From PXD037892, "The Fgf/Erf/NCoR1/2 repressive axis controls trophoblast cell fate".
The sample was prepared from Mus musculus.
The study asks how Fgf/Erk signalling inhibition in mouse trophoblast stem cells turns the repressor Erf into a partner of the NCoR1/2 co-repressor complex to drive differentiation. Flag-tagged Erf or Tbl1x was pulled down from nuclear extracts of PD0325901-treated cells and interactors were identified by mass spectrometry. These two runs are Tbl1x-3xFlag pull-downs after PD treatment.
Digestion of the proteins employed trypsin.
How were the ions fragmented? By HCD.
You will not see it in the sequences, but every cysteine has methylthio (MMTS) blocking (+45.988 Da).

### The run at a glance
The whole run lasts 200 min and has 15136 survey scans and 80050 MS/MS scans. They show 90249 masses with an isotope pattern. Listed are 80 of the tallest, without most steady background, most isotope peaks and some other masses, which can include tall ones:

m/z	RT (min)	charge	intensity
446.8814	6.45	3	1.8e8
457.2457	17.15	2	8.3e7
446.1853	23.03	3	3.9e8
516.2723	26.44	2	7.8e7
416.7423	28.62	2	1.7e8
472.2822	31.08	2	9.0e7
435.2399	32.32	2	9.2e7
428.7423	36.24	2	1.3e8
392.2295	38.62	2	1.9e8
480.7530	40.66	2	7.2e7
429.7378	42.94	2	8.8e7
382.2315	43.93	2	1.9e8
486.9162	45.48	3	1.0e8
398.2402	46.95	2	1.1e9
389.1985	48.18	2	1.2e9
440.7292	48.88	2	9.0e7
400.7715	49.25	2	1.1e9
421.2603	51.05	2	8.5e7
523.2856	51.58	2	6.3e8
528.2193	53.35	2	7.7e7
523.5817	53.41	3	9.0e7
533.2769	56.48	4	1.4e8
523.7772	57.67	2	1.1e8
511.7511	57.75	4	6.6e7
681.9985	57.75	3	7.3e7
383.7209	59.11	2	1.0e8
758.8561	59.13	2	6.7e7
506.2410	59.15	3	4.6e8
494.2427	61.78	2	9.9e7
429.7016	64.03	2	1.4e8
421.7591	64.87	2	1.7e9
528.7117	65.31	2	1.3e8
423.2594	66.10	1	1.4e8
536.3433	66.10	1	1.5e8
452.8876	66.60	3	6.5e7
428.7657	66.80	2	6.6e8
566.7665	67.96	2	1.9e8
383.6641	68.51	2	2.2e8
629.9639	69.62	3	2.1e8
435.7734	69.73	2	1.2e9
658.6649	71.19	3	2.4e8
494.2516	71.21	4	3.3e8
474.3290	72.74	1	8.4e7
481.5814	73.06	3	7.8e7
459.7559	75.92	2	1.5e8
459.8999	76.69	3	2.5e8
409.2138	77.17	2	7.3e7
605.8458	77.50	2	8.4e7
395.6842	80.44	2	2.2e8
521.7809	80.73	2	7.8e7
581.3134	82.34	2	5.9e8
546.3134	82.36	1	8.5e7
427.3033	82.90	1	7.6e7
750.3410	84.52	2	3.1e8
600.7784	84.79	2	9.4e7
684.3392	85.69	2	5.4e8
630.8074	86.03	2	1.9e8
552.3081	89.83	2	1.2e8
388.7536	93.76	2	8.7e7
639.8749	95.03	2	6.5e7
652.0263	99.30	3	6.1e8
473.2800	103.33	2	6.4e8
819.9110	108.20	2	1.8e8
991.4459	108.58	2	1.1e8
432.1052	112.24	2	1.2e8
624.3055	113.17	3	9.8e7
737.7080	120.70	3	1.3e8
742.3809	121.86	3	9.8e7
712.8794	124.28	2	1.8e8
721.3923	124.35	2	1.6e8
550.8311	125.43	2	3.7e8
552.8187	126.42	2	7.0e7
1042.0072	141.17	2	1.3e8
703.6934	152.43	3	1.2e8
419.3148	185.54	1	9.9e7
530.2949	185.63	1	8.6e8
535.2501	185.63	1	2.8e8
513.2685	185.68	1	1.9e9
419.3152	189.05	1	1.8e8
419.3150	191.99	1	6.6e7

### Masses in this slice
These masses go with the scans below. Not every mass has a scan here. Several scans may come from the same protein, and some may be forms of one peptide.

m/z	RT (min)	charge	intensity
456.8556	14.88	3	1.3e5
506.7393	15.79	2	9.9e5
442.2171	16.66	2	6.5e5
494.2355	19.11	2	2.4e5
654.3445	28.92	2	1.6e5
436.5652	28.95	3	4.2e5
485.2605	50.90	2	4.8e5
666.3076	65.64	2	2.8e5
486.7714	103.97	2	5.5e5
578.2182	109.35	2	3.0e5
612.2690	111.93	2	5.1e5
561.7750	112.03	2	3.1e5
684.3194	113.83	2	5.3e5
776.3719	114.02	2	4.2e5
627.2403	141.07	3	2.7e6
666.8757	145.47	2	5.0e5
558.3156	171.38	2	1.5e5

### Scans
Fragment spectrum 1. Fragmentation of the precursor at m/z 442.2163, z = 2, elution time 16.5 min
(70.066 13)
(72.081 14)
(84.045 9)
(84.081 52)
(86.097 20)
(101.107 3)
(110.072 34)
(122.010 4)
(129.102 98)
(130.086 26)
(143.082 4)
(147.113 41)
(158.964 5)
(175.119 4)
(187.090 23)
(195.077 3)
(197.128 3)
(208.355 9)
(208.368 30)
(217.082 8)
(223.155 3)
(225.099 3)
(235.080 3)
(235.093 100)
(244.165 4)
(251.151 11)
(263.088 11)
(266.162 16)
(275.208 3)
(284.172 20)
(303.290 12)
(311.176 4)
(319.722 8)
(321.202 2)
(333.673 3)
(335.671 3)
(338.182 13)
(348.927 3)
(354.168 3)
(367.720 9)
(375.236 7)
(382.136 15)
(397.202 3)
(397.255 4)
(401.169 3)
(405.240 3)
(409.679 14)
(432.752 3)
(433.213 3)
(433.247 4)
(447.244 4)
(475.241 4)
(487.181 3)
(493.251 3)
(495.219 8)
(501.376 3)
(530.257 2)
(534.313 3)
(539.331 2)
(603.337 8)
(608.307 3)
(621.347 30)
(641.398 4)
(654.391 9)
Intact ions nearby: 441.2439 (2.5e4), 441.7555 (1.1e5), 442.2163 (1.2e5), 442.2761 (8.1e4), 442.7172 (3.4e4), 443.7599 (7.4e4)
Call: CISHLHK
Confidence: almost certain
Fragment ions: imm(K-NH3) (84.081), imm(L/I) (86.097), imm(K) (101.107), imm(H) (110.072), a(1) (122.010), y(1)-H2O (129.102), y(1)-NH3 (130.086), y(1) (147.113), internal HL-CO (223.155), internal SH (225.099), a(2) (235.093), internal HL (251.151), b(2) (263.088), y(2)-H2O (266.162), y(2) (284.172), y(5)(2+) (311.176), internal ISH (338.182), y(6)(2+) (367.720), y(3) (397.255), precursor-H2O(2+) (433.213), internal SHLH (475.241), b(4) (487.181), y(4) (534.313), y(5)-H2O (603.337), y(5) (621.347)

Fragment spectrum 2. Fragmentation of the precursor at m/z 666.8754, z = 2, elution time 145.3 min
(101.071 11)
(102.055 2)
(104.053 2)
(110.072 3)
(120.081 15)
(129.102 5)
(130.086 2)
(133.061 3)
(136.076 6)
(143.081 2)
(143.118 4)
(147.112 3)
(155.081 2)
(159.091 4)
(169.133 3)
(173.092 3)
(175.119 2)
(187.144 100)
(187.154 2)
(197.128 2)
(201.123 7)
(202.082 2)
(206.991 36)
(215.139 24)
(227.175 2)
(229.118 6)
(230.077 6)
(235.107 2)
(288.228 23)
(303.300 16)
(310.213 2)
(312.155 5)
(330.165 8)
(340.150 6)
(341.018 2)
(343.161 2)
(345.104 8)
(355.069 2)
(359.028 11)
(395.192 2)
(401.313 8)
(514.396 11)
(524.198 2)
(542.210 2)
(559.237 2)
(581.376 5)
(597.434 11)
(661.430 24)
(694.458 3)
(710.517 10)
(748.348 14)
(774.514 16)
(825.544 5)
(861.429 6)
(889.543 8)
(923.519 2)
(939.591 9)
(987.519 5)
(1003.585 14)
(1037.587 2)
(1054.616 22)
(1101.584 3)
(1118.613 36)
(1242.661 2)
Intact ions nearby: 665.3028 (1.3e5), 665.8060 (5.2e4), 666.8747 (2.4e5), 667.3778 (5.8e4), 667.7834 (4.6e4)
Call: unassigned

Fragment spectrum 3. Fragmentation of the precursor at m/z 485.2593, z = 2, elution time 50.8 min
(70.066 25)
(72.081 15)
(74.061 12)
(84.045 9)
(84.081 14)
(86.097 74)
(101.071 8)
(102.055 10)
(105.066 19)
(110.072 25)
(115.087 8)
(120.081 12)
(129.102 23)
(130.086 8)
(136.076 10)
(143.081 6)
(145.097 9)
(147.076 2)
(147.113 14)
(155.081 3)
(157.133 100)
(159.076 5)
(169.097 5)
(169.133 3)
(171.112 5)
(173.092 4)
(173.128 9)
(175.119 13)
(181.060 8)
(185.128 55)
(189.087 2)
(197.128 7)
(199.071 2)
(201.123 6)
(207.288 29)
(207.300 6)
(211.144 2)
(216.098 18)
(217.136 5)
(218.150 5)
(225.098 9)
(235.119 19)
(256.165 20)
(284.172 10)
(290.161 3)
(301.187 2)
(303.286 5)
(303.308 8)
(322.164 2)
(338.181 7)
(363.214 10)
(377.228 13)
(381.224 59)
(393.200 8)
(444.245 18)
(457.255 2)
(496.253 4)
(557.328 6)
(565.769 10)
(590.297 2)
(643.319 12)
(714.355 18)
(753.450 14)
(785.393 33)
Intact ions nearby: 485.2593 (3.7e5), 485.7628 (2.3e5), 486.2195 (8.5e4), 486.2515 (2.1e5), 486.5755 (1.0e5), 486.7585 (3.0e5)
Call: ALAAFDPHK
Confidence: almost certain
Fragment ions: imm(P) (70.066), imm(K-NH3) (84.081), imm(L/I) (86.097), imm(H) (110.072), internal AA-CO (115.087), imm(F) (120.081), y(1)-H2O (129.102), y(1)-NH3 (130.086), internal AA (143.081), y(1) (147.113), a(2) (157.133), b(2) (185.128), internal PH (235.119), b(3) (256.165), y(2) (284.172), y(5)(2+) (322.164), y(3)-H2O (363.214), y(3) (381.224), y(7)(2+) (393.200), y(4) (496.253), y(5) (643.319), y(6) (714.355), y(7) (785.393)

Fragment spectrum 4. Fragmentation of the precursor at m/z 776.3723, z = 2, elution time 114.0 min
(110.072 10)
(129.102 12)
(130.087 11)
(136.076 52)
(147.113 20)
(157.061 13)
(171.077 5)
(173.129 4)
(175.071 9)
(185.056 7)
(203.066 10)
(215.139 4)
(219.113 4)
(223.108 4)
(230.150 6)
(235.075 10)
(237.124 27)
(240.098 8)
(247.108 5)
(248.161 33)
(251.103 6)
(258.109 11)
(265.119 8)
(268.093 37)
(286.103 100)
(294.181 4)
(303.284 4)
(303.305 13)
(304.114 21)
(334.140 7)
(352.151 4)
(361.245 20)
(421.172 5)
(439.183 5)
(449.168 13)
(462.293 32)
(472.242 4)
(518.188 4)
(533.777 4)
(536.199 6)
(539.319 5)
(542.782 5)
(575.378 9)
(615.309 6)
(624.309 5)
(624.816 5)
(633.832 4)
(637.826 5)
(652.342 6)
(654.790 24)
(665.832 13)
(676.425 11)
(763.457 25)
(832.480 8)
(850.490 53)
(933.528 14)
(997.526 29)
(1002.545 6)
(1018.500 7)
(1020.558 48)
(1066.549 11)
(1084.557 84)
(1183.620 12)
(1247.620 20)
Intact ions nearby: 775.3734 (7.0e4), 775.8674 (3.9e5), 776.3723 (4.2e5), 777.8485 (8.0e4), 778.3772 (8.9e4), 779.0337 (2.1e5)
Call: unknown

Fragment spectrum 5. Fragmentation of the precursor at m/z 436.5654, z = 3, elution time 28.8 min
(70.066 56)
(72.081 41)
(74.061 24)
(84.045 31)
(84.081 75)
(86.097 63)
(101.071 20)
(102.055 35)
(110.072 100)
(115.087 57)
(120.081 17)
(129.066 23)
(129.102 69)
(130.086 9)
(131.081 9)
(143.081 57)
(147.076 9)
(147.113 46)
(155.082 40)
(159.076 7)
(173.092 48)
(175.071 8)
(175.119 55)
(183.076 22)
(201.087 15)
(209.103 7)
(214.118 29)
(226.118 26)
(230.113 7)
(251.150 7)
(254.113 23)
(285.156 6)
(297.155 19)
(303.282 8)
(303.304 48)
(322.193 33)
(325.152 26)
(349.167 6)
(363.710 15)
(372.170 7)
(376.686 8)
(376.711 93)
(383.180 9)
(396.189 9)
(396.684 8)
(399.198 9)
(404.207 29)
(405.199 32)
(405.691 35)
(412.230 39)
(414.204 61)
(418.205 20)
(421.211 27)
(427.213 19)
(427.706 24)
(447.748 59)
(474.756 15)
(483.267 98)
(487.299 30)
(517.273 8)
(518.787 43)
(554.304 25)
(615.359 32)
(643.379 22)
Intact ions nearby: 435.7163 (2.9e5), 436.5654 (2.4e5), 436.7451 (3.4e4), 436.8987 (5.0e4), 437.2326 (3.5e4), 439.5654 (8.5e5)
Call: EAAAAAAHQQALR
Confidence: almost certain
Fragment ions: imm(E-H2O) (84.045), imm(L/I) (86.097), imm(Q) (101.071), a(1) (102.055), imm(H) (110.072), internal AA-CO (115.087), internal AA (143.081), a(2) (173.092), y(1) (175.119), b(2)-H2O (183.076), b(2) (201.087), internal AH (209.103), internal AAA (214.118), b(3)-H2O (254.113), internal AAAA (285.156), b(4)-H2O (325.152), y(6)(2+) (376.711), b(5)-H2O (396.189), y(7)(2+) (412.230), y(8)(2+) (447.748), y(9)-NH3(2+) (474.756), y(9)(2+) (483.267), y(4) (487.299), y(10)(2+) (518.787), y(11)(2+) (554.304), y(5) (615.359)

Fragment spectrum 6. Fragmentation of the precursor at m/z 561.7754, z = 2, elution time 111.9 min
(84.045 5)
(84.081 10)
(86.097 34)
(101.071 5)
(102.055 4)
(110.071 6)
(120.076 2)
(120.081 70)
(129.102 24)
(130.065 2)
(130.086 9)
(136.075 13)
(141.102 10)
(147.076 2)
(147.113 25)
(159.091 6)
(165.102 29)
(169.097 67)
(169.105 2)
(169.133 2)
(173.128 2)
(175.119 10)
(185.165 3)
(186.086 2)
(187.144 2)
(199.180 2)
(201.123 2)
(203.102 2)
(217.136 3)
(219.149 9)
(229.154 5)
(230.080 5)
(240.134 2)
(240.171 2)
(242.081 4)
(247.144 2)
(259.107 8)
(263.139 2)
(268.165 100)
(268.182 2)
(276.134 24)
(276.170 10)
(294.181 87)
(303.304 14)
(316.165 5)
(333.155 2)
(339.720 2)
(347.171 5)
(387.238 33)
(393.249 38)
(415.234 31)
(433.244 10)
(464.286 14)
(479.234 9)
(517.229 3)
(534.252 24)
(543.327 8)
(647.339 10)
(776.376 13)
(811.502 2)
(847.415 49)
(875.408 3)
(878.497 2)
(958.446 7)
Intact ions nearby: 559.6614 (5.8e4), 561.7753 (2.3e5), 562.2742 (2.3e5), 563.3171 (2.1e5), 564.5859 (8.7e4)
Call: FQAEIPMMR
Confidence: almost certain
Fragment ions: imm(E-H2O) (84.045), imm(L/I) (86.097), imm(Q) (101.071), imm(E) (102.055), imm(F) (120.081), y(1) (175.119), b(2)-NH3 (259.107), b(2) (276.134), b(3) (347.171), y(8)-H2O(2+) (479.234), y(4)-NH3 (517.229), y(4) (534.252), y(5) (647.339), y(6) (776.376), y(7) (847.415), y(8)-NH3 (958.446)

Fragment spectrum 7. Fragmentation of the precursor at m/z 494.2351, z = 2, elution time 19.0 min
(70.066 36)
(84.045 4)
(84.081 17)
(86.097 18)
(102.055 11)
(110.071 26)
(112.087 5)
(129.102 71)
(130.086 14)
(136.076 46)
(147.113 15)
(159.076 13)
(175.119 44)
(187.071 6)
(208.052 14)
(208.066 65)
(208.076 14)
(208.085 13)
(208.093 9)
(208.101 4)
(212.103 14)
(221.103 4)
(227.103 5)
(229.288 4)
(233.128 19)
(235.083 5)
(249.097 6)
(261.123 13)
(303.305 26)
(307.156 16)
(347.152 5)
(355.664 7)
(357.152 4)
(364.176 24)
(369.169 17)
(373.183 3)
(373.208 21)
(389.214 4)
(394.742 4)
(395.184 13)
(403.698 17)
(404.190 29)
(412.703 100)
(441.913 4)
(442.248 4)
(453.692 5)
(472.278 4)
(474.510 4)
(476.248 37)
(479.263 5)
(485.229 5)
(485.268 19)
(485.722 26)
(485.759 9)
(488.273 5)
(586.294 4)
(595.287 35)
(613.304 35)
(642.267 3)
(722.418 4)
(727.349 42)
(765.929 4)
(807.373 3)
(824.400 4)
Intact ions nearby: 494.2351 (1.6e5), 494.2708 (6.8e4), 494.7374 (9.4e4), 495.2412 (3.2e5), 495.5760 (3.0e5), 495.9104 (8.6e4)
Call: YPNHSVDR
Confidence: almost certain
Fragment ions: imm(P) (70.066), imm(H) (110.071), imm(R-NH3) (112.087), imm(Y) (136.076), y(1) (175.119), internal PN (212.103), a(2) (233.128), b(2) (261.123), y(5)(2+) (307.156), y(6)-NH3(2+) (355.664), b(3)-H2O (357.152), y(6)(2+) (364.176), y(3) (389.214), y(7)-H2O(2+) (403.698), y(7)-NH3(2+) (404.190), y(7)(2+) (412.703), y(4) (476.248), precursor-H2O(2+) (485.229), precursor-NH3(2+) (485.722), y(5) (613.304), y(6) (727.349), y(7)-NH3 (807.373), y(7) (824.400)

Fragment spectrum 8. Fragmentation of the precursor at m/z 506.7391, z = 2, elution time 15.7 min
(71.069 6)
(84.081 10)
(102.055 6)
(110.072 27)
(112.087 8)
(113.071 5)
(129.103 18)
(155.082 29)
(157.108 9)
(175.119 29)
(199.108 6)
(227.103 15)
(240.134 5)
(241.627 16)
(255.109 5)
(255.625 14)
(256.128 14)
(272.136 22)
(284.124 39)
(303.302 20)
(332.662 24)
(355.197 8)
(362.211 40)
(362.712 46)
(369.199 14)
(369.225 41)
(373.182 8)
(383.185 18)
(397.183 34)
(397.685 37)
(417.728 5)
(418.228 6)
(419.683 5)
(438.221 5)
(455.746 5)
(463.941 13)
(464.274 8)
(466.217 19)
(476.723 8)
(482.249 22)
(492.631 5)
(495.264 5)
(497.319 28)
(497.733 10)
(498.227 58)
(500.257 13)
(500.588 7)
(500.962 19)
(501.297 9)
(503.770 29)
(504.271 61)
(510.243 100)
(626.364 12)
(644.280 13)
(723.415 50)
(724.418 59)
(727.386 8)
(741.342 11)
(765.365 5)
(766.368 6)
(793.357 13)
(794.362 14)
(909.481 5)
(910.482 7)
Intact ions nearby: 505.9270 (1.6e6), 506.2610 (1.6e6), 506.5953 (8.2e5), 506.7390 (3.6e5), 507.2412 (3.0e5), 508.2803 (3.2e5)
Call: RDWGEHGR
Confidence: highly likely
Fragment ions: imm(E) (102.055), imm(H) (110.072), imm(R-NH3) (112.087), y(1)-H2O (157.108), y(1) (175.119), b(2)-NH3 (255.109), b(2) (272.136), y(3) (369.199), b(7)(2+) (419.683), precursor-H2O(2+) (497.733), precursor-NH3(2+) (498.227), b(5) (644.280), y(6) (741.342)
Likely co-fragmented peptide: RDTHPGEPEKPPR (3+, m/z 505.93): y(3) (369.225), b(3) (373.182), y(4) (497.319), b(4) (510.243), y(5) (626.364), y(6) (723.415), b(7) (793.357), y(8) (909.481)

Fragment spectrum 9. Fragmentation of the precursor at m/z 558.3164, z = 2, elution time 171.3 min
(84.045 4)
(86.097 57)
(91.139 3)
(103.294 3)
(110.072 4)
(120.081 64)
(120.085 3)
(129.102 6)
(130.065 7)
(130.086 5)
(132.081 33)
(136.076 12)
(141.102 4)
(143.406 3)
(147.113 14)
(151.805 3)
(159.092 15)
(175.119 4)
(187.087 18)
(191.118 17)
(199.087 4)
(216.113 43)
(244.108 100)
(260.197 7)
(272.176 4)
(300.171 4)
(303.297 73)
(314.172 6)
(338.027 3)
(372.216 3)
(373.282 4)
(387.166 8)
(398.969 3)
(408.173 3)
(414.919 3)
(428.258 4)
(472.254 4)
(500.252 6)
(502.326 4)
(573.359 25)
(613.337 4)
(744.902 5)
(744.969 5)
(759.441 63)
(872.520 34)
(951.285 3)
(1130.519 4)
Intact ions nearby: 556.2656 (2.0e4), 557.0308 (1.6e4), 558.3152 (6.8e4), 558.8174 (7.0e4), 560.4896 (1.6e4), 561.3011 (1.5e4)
Call: GWLWAEILK
Confidence: almost certain
Fragment ions: imm(E-H2O) (84.045), imm(L/I) (86.097), y(1)-H2O (129.102), y(1)-NH3 (130.086), y(1) (147.113), imm(W) (159.092), a(2) (216.113), b(2) (244.108), y(2) (260.197), internal WL-CO (272.176), internal WL (300.171), internal AEI (314.172), y(3) (373.282), internal WAE (387.166), y(7)-NH3(2+) (428.258), internal LWAE (500.252), y(4) (502.326), y(5) (573.359), y(6) (759.441), y(7) (872.520)

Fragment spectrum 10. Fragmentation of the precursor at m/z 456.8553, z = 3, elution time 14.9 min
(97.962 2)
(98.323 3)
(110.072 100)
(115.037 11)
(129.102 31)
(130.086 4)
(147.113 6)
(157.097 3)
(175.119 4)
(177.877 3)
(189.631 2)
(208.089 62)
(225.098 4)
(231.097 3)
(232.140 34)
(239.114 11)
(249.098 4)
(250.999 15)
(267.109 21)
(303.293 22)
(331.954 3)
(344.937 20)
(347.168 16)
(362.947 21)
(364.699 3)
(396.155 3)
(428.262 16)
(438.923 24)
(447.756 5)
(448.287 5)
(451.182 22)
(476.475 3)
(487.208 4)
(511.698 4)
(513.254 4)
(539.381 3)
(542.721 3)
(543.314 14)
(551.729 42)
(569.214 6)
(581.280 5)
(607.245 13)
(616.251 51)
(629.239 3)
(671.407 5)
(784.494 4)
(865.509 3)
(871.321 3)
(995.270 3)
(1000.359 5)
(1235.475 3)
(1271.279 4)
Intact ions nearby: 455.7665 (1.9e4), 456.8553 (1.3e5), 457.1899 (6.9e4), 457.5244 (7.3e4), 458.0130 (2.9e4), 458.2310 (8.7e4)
Call: HEECSRPHN(+0.98)GR
Confidence: almost certain
Fragment ions: imm(H) (110.072), y(1) (175.119), y(2) (232.140), a(2) (239.114), b(2)-H2O (249.098), b(2) (267.109), y(3) (347.168), b(3) (396.155), precursor-NH3(3+) (451.182), y(8)(2+) (487.208), b(8)(2+) (511.698), y(9)-H2O(2+) (542.721), y(9)(2+) (551.729), b(9)(2+) (569.214), y(5) (581.280), y(10)-H2O(2+) (607.245), y(10)(2+) (616.251)

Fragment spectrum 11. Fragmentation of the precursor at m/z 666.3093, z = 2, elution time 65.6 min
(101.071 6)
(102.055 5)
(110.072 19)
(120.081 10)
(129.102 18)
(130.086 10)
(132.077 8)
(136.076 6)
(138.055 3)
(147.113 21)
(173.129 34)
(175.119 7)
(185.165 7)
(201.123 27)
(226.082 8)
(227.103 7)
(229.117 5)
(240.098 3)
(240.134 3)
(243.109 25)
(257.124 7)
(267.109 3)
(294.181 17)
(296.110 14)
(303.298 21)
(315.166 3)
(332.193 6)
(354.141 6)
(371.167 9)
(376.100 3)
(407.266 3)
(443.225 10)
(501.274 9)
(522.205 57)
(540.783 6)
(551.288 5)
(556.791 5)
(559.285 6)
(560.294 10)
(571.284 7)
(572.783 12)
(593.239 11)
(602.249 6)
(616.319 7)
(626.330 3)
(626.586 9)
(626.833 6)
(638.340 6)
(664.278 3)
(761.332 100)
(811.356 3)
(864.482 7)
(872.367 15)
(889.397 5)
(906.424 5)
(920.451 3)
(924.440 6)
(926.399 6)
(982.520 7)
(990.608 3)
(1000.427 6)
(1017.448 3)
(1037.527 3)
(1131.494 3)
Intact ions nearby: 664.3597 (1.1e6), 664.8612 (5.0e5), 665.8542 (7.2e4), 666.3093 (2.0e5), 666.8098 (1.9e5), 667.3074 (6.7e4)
Call: SLNQQPAAPECK
Confidence: almost certain
Fragment ions: imm(Q) (101.071), imm(E) (102.055), y(1)-H2O (129.102), y(1)-NH3 (130.086), y(1) (147.113), a(2) (173.129), b(2) (201.123), internal PE (227.103), internal PAA (240.134), internal NQ (243.109), internal QQ (257.124), y(2) (296.110), b(3) (315.166), internal NQQ (371.167), internal PEC (376.100), b(4) (443.225), y(4) (522.205), b(5) (571.284), y(5) (593.239), y(6) (664.278), y(7) (761.332), y(8)-NH3 (872.367), y(8) (889.397), y(9)-NH3 (1000.427), y(9) (1017.448), y(10) (1131.494)

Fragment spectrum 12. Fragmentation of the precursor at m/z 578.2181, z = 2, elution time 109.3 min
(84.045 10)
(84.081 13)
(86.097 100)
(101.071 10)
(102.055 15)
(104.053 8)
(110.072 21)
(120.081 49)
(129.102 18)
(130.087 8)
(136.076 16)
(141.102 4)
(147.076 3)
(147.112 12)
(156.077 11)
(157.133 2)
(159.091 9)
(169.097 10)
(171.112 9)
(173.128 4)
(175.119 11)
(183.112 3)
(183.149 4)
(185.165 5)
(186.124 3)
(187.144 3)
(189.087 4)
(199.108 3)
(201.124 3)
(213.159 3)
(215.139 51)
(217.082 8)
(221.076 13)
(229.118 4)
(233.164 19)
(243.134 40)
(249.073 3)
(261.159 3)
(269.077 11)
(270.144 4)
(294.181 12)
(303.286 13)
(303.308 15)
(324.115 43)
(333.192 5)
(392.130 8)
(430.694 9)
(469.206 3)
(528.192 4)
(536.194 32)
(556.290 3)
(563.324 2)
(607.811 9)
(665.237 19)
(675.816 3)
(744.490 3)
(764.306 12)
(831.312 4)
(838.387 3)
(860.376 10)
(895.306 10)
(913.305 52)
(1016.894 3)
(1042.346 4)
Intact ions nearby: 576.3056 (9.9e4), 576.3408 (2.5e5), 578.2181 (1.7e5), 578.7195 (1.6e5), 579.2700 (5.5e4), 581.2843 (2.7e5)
Call: LECVEPN(+0.98)CR
Confidence: almost certain
Fragment ions: imm(E-H2O) (84.045), imm(L/I) (86.097), imm(E) (102.055), y(1) (175.119), internal VE-CO (201.124), a(2) (215.139), internal CV-CO (221.076), internal VE (229.118), b(2) (243.134), internal CV (249.073), y(2) (324.115), b(3) (392.130), y(4) (536.194), y(5) (665.237), y(6) (764.306), y(7) (913.305), y(8) (1042.346)

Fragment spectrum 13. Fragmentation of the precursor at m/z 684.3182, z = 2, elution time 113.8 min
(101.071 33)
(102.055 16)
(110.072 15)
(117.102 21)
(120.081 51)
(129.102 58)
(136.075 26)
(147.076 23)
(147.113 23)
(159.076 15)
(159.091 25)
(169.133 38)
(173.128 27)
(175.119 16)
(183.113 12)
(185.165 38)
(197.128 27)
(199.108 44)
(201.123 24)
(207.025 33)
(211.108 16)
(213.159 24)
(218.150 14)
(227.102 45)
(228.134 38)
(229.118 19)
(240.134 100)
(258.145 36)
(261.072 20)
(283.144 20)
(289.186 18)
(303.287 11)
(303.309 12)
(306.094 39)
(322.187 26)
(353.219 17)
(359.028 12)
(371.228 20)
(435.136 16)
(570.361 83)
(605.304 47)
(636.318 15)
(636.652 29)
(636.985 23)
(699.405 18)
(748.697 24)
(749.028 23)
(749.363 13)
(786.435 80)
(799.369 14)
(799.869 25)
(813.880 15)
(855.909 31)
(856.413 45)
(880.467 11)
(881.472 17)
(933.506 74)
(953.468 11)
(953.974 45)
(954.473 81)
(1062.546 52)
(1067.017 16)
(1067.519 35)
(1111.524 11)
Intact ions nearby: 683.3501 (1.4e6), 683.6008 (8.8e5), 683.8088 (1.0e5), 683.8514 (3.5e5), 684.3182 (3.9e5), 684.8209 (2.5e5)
Call: CGVEFSEPALAAK
Confidence: almost certain
Fragment ions: imm(E) (102.055), imm(F) (120.081), y(1)-H2O (129.102), y(1) (147.113), y(2)-NH3 (201.123), b(2) (207.025), y(2) (218.150), y(3) (289.186), b(3) (306.094), internal PALA (353.219), b(4) (435.136), y(6) (570.361), y(7) (699.405), y(8) (786.435), y(9) (933.506), y(10) (1062.546)

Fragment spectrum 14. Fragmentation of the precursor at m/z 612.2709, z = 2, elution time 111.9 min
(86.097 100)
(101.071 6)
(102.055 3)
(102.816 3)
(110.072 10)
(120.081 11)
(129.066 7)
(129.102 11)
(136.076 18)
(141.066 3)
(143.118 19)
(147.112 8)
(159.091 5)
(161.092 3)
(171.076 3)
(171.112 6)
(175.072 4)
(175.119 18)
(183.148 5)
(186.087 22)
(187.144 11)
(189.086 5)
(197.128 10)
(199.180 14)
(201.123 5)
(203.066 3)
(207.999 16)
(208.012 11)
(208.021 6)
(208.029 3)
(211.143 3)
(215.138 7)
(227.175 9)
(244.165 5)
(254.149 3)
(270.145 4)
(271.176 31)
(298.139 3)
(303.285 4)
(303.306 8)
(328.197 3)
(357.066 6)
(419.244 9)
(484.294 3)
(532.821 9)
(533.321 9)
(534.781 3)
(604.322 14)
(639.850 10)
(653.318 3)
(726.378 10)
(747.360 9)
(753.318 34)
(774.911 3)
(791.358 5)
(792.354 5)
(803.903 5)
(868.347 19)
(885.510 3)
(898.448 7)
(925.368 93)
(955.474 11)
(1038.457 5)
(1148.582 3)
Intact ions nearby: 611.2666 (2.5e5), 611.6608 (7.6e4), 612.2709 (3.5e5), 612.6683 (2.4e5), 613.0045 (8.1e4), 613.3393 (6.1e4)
Call: AGGLGDCGQMIR
Confidence: almost certain
Fragment ions: imm(L/I) (86.097), a(2) (101.071), b(2) (129.066), internal GL-CO (143.118), internal GL (171.112), y(1) (175.119), b(3) (186.087), y(2)-NH3 (271.176), y(3) (419.244), y(5) (604.322), y(6) (753.318), y(7) (868.347), y(8) (925.368), y(9) (1038.457)

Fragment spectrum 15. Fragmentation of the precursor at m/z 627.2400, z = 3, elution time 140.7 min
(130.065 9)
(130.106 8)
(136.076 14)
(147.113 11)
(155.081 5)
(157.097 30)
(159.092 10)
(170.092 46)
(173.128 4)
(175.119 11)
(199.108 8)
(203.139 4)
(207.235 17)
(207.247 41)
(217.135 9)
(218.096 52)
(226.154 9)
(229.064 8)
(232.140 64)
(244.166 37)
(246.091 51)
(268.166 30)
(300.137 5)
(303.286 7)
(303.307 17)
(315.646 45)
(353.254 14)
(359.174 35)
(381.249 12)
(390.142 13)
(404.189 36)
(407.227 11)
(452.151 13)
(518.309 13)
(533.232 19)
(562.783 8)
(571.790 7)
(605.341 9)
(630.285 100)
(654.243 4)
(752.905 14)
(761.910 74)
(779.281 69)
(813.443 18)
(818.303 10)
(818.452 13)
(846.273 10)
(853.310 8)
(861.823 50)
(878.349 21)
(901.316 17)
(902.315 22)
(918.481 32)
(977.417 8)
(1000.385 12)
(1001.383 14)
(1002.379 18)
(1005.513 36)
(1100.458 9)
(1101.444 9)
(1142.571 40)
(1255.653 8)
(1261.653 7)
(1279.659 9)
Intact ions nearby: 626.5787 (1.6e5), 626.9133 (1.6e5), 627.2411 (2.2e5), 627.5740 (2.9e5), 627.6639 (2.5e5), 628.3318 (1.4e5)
Call: unassigned

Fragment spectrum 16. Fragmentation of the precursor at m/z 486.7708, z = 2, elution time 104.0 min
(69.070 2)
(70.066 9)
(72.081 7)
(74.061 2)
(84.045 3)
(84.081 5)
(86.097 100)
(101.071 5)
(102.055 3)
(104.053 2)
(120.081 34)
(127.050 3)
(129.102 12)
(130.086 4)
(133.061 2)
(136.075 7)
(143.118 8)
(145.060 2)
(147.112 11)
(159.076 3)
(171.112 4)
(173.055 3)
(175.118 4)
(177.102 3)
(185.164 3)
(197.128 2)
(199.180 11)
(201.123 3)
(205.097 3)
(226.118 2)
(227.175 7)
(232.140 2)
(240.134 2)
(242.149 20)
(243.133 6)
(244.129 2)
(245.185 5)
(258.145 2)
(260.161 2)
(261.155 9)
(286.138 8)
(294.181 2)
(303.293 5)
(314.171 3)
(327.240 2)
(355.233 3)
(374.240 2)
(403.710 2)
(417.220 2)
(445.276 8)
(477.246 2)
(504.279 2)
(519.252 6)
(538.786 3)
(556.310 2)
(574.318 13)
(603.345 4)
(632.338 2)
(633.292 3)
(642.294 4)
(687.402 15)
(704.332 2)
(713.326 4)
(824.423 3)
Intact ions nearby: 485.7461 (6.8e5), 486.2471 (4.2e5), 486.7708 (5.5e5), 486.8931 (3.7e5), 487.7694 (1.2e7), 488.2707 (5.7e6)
Call: GDILEALNK
Confidence: almost certain
Fragment ions: imm(E-H2O) (84.045), imm(K-NH3) (84.081), imm(L/I) (86.097), imm(E) (102.055), y(1)-H2O (129.102), y(1)-NH3 (130.086), a(2) (145.060), y(1) (147.112), b(2) (173.055), internal IL-CO (199.180), internal IL (227.175), internal LE (243.133), y(2)-NH3 (244.129), a(3) (258.145), y(2) (261.155), b(3) (286.138), internal LEA (314.171), y(3) (374.240), y(4) (445.276), y(5)-H2O (556.310), y(5) (574.318), y(6) (687.402)

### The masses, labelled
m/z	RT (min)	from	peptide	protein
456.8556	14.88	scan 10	HEECSRPHN(+0.98)GR	Thoc6
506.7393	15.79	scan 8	RDWGEHGR	Safb
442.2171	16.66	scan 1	CISHLHK	Safb
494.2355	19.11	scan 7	YPNHSVDR	Safb
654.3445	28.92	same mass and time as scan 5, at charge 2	EAAAAAAHQQALR	Mideas
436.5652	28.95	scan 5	EAAAAAAHQQALR	Mideas
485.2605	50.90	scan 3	ALAAFDPHK	Mideas
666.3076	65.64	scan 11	SLNQQPAAPECK	Thoc6
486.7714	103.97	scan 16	GDILEALNK	Mideas
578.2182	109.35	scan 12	LECVEPN(+0.98)CR	Rpl36a
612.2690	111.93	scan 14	AGGLGDCGQMIR	Mideas
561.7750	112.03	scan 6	FQAEIPMMR	Mideas
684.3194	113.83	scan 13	CGVEFSEPALAAK	Mideas
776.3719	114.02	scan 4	unassigned	-
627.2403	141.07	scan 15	unassigned	-
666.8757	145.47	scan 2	unassigned	-
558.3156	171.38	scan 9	GWLWAEILK	Thoc6

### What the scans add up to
- Scans 1, 7 and 8: 3 peptides of Scaffold attachment factor B1 (Safb, D3YXK2). These scans cover residues 485-491, 779-786 and 840-847 of its 937 residues.
- Scans 3, 5, 6, 13, 14 and 16: 6 peptides of Mitotic deacetylase associated SANT domain protein (Mideas, E9Q2I4). These scans cover residues 431-442, 494-506, 721-729, 732-740, 792-800 and 1068-1080 of its 1089 residues.
- Scans 9, 10 and 11: 3 peptides of THO complex subunit 6 homolog (Thoc6, Q5U4D9). These scans cover residues 99-107, 211-221 and 304-315 of its 341 residues.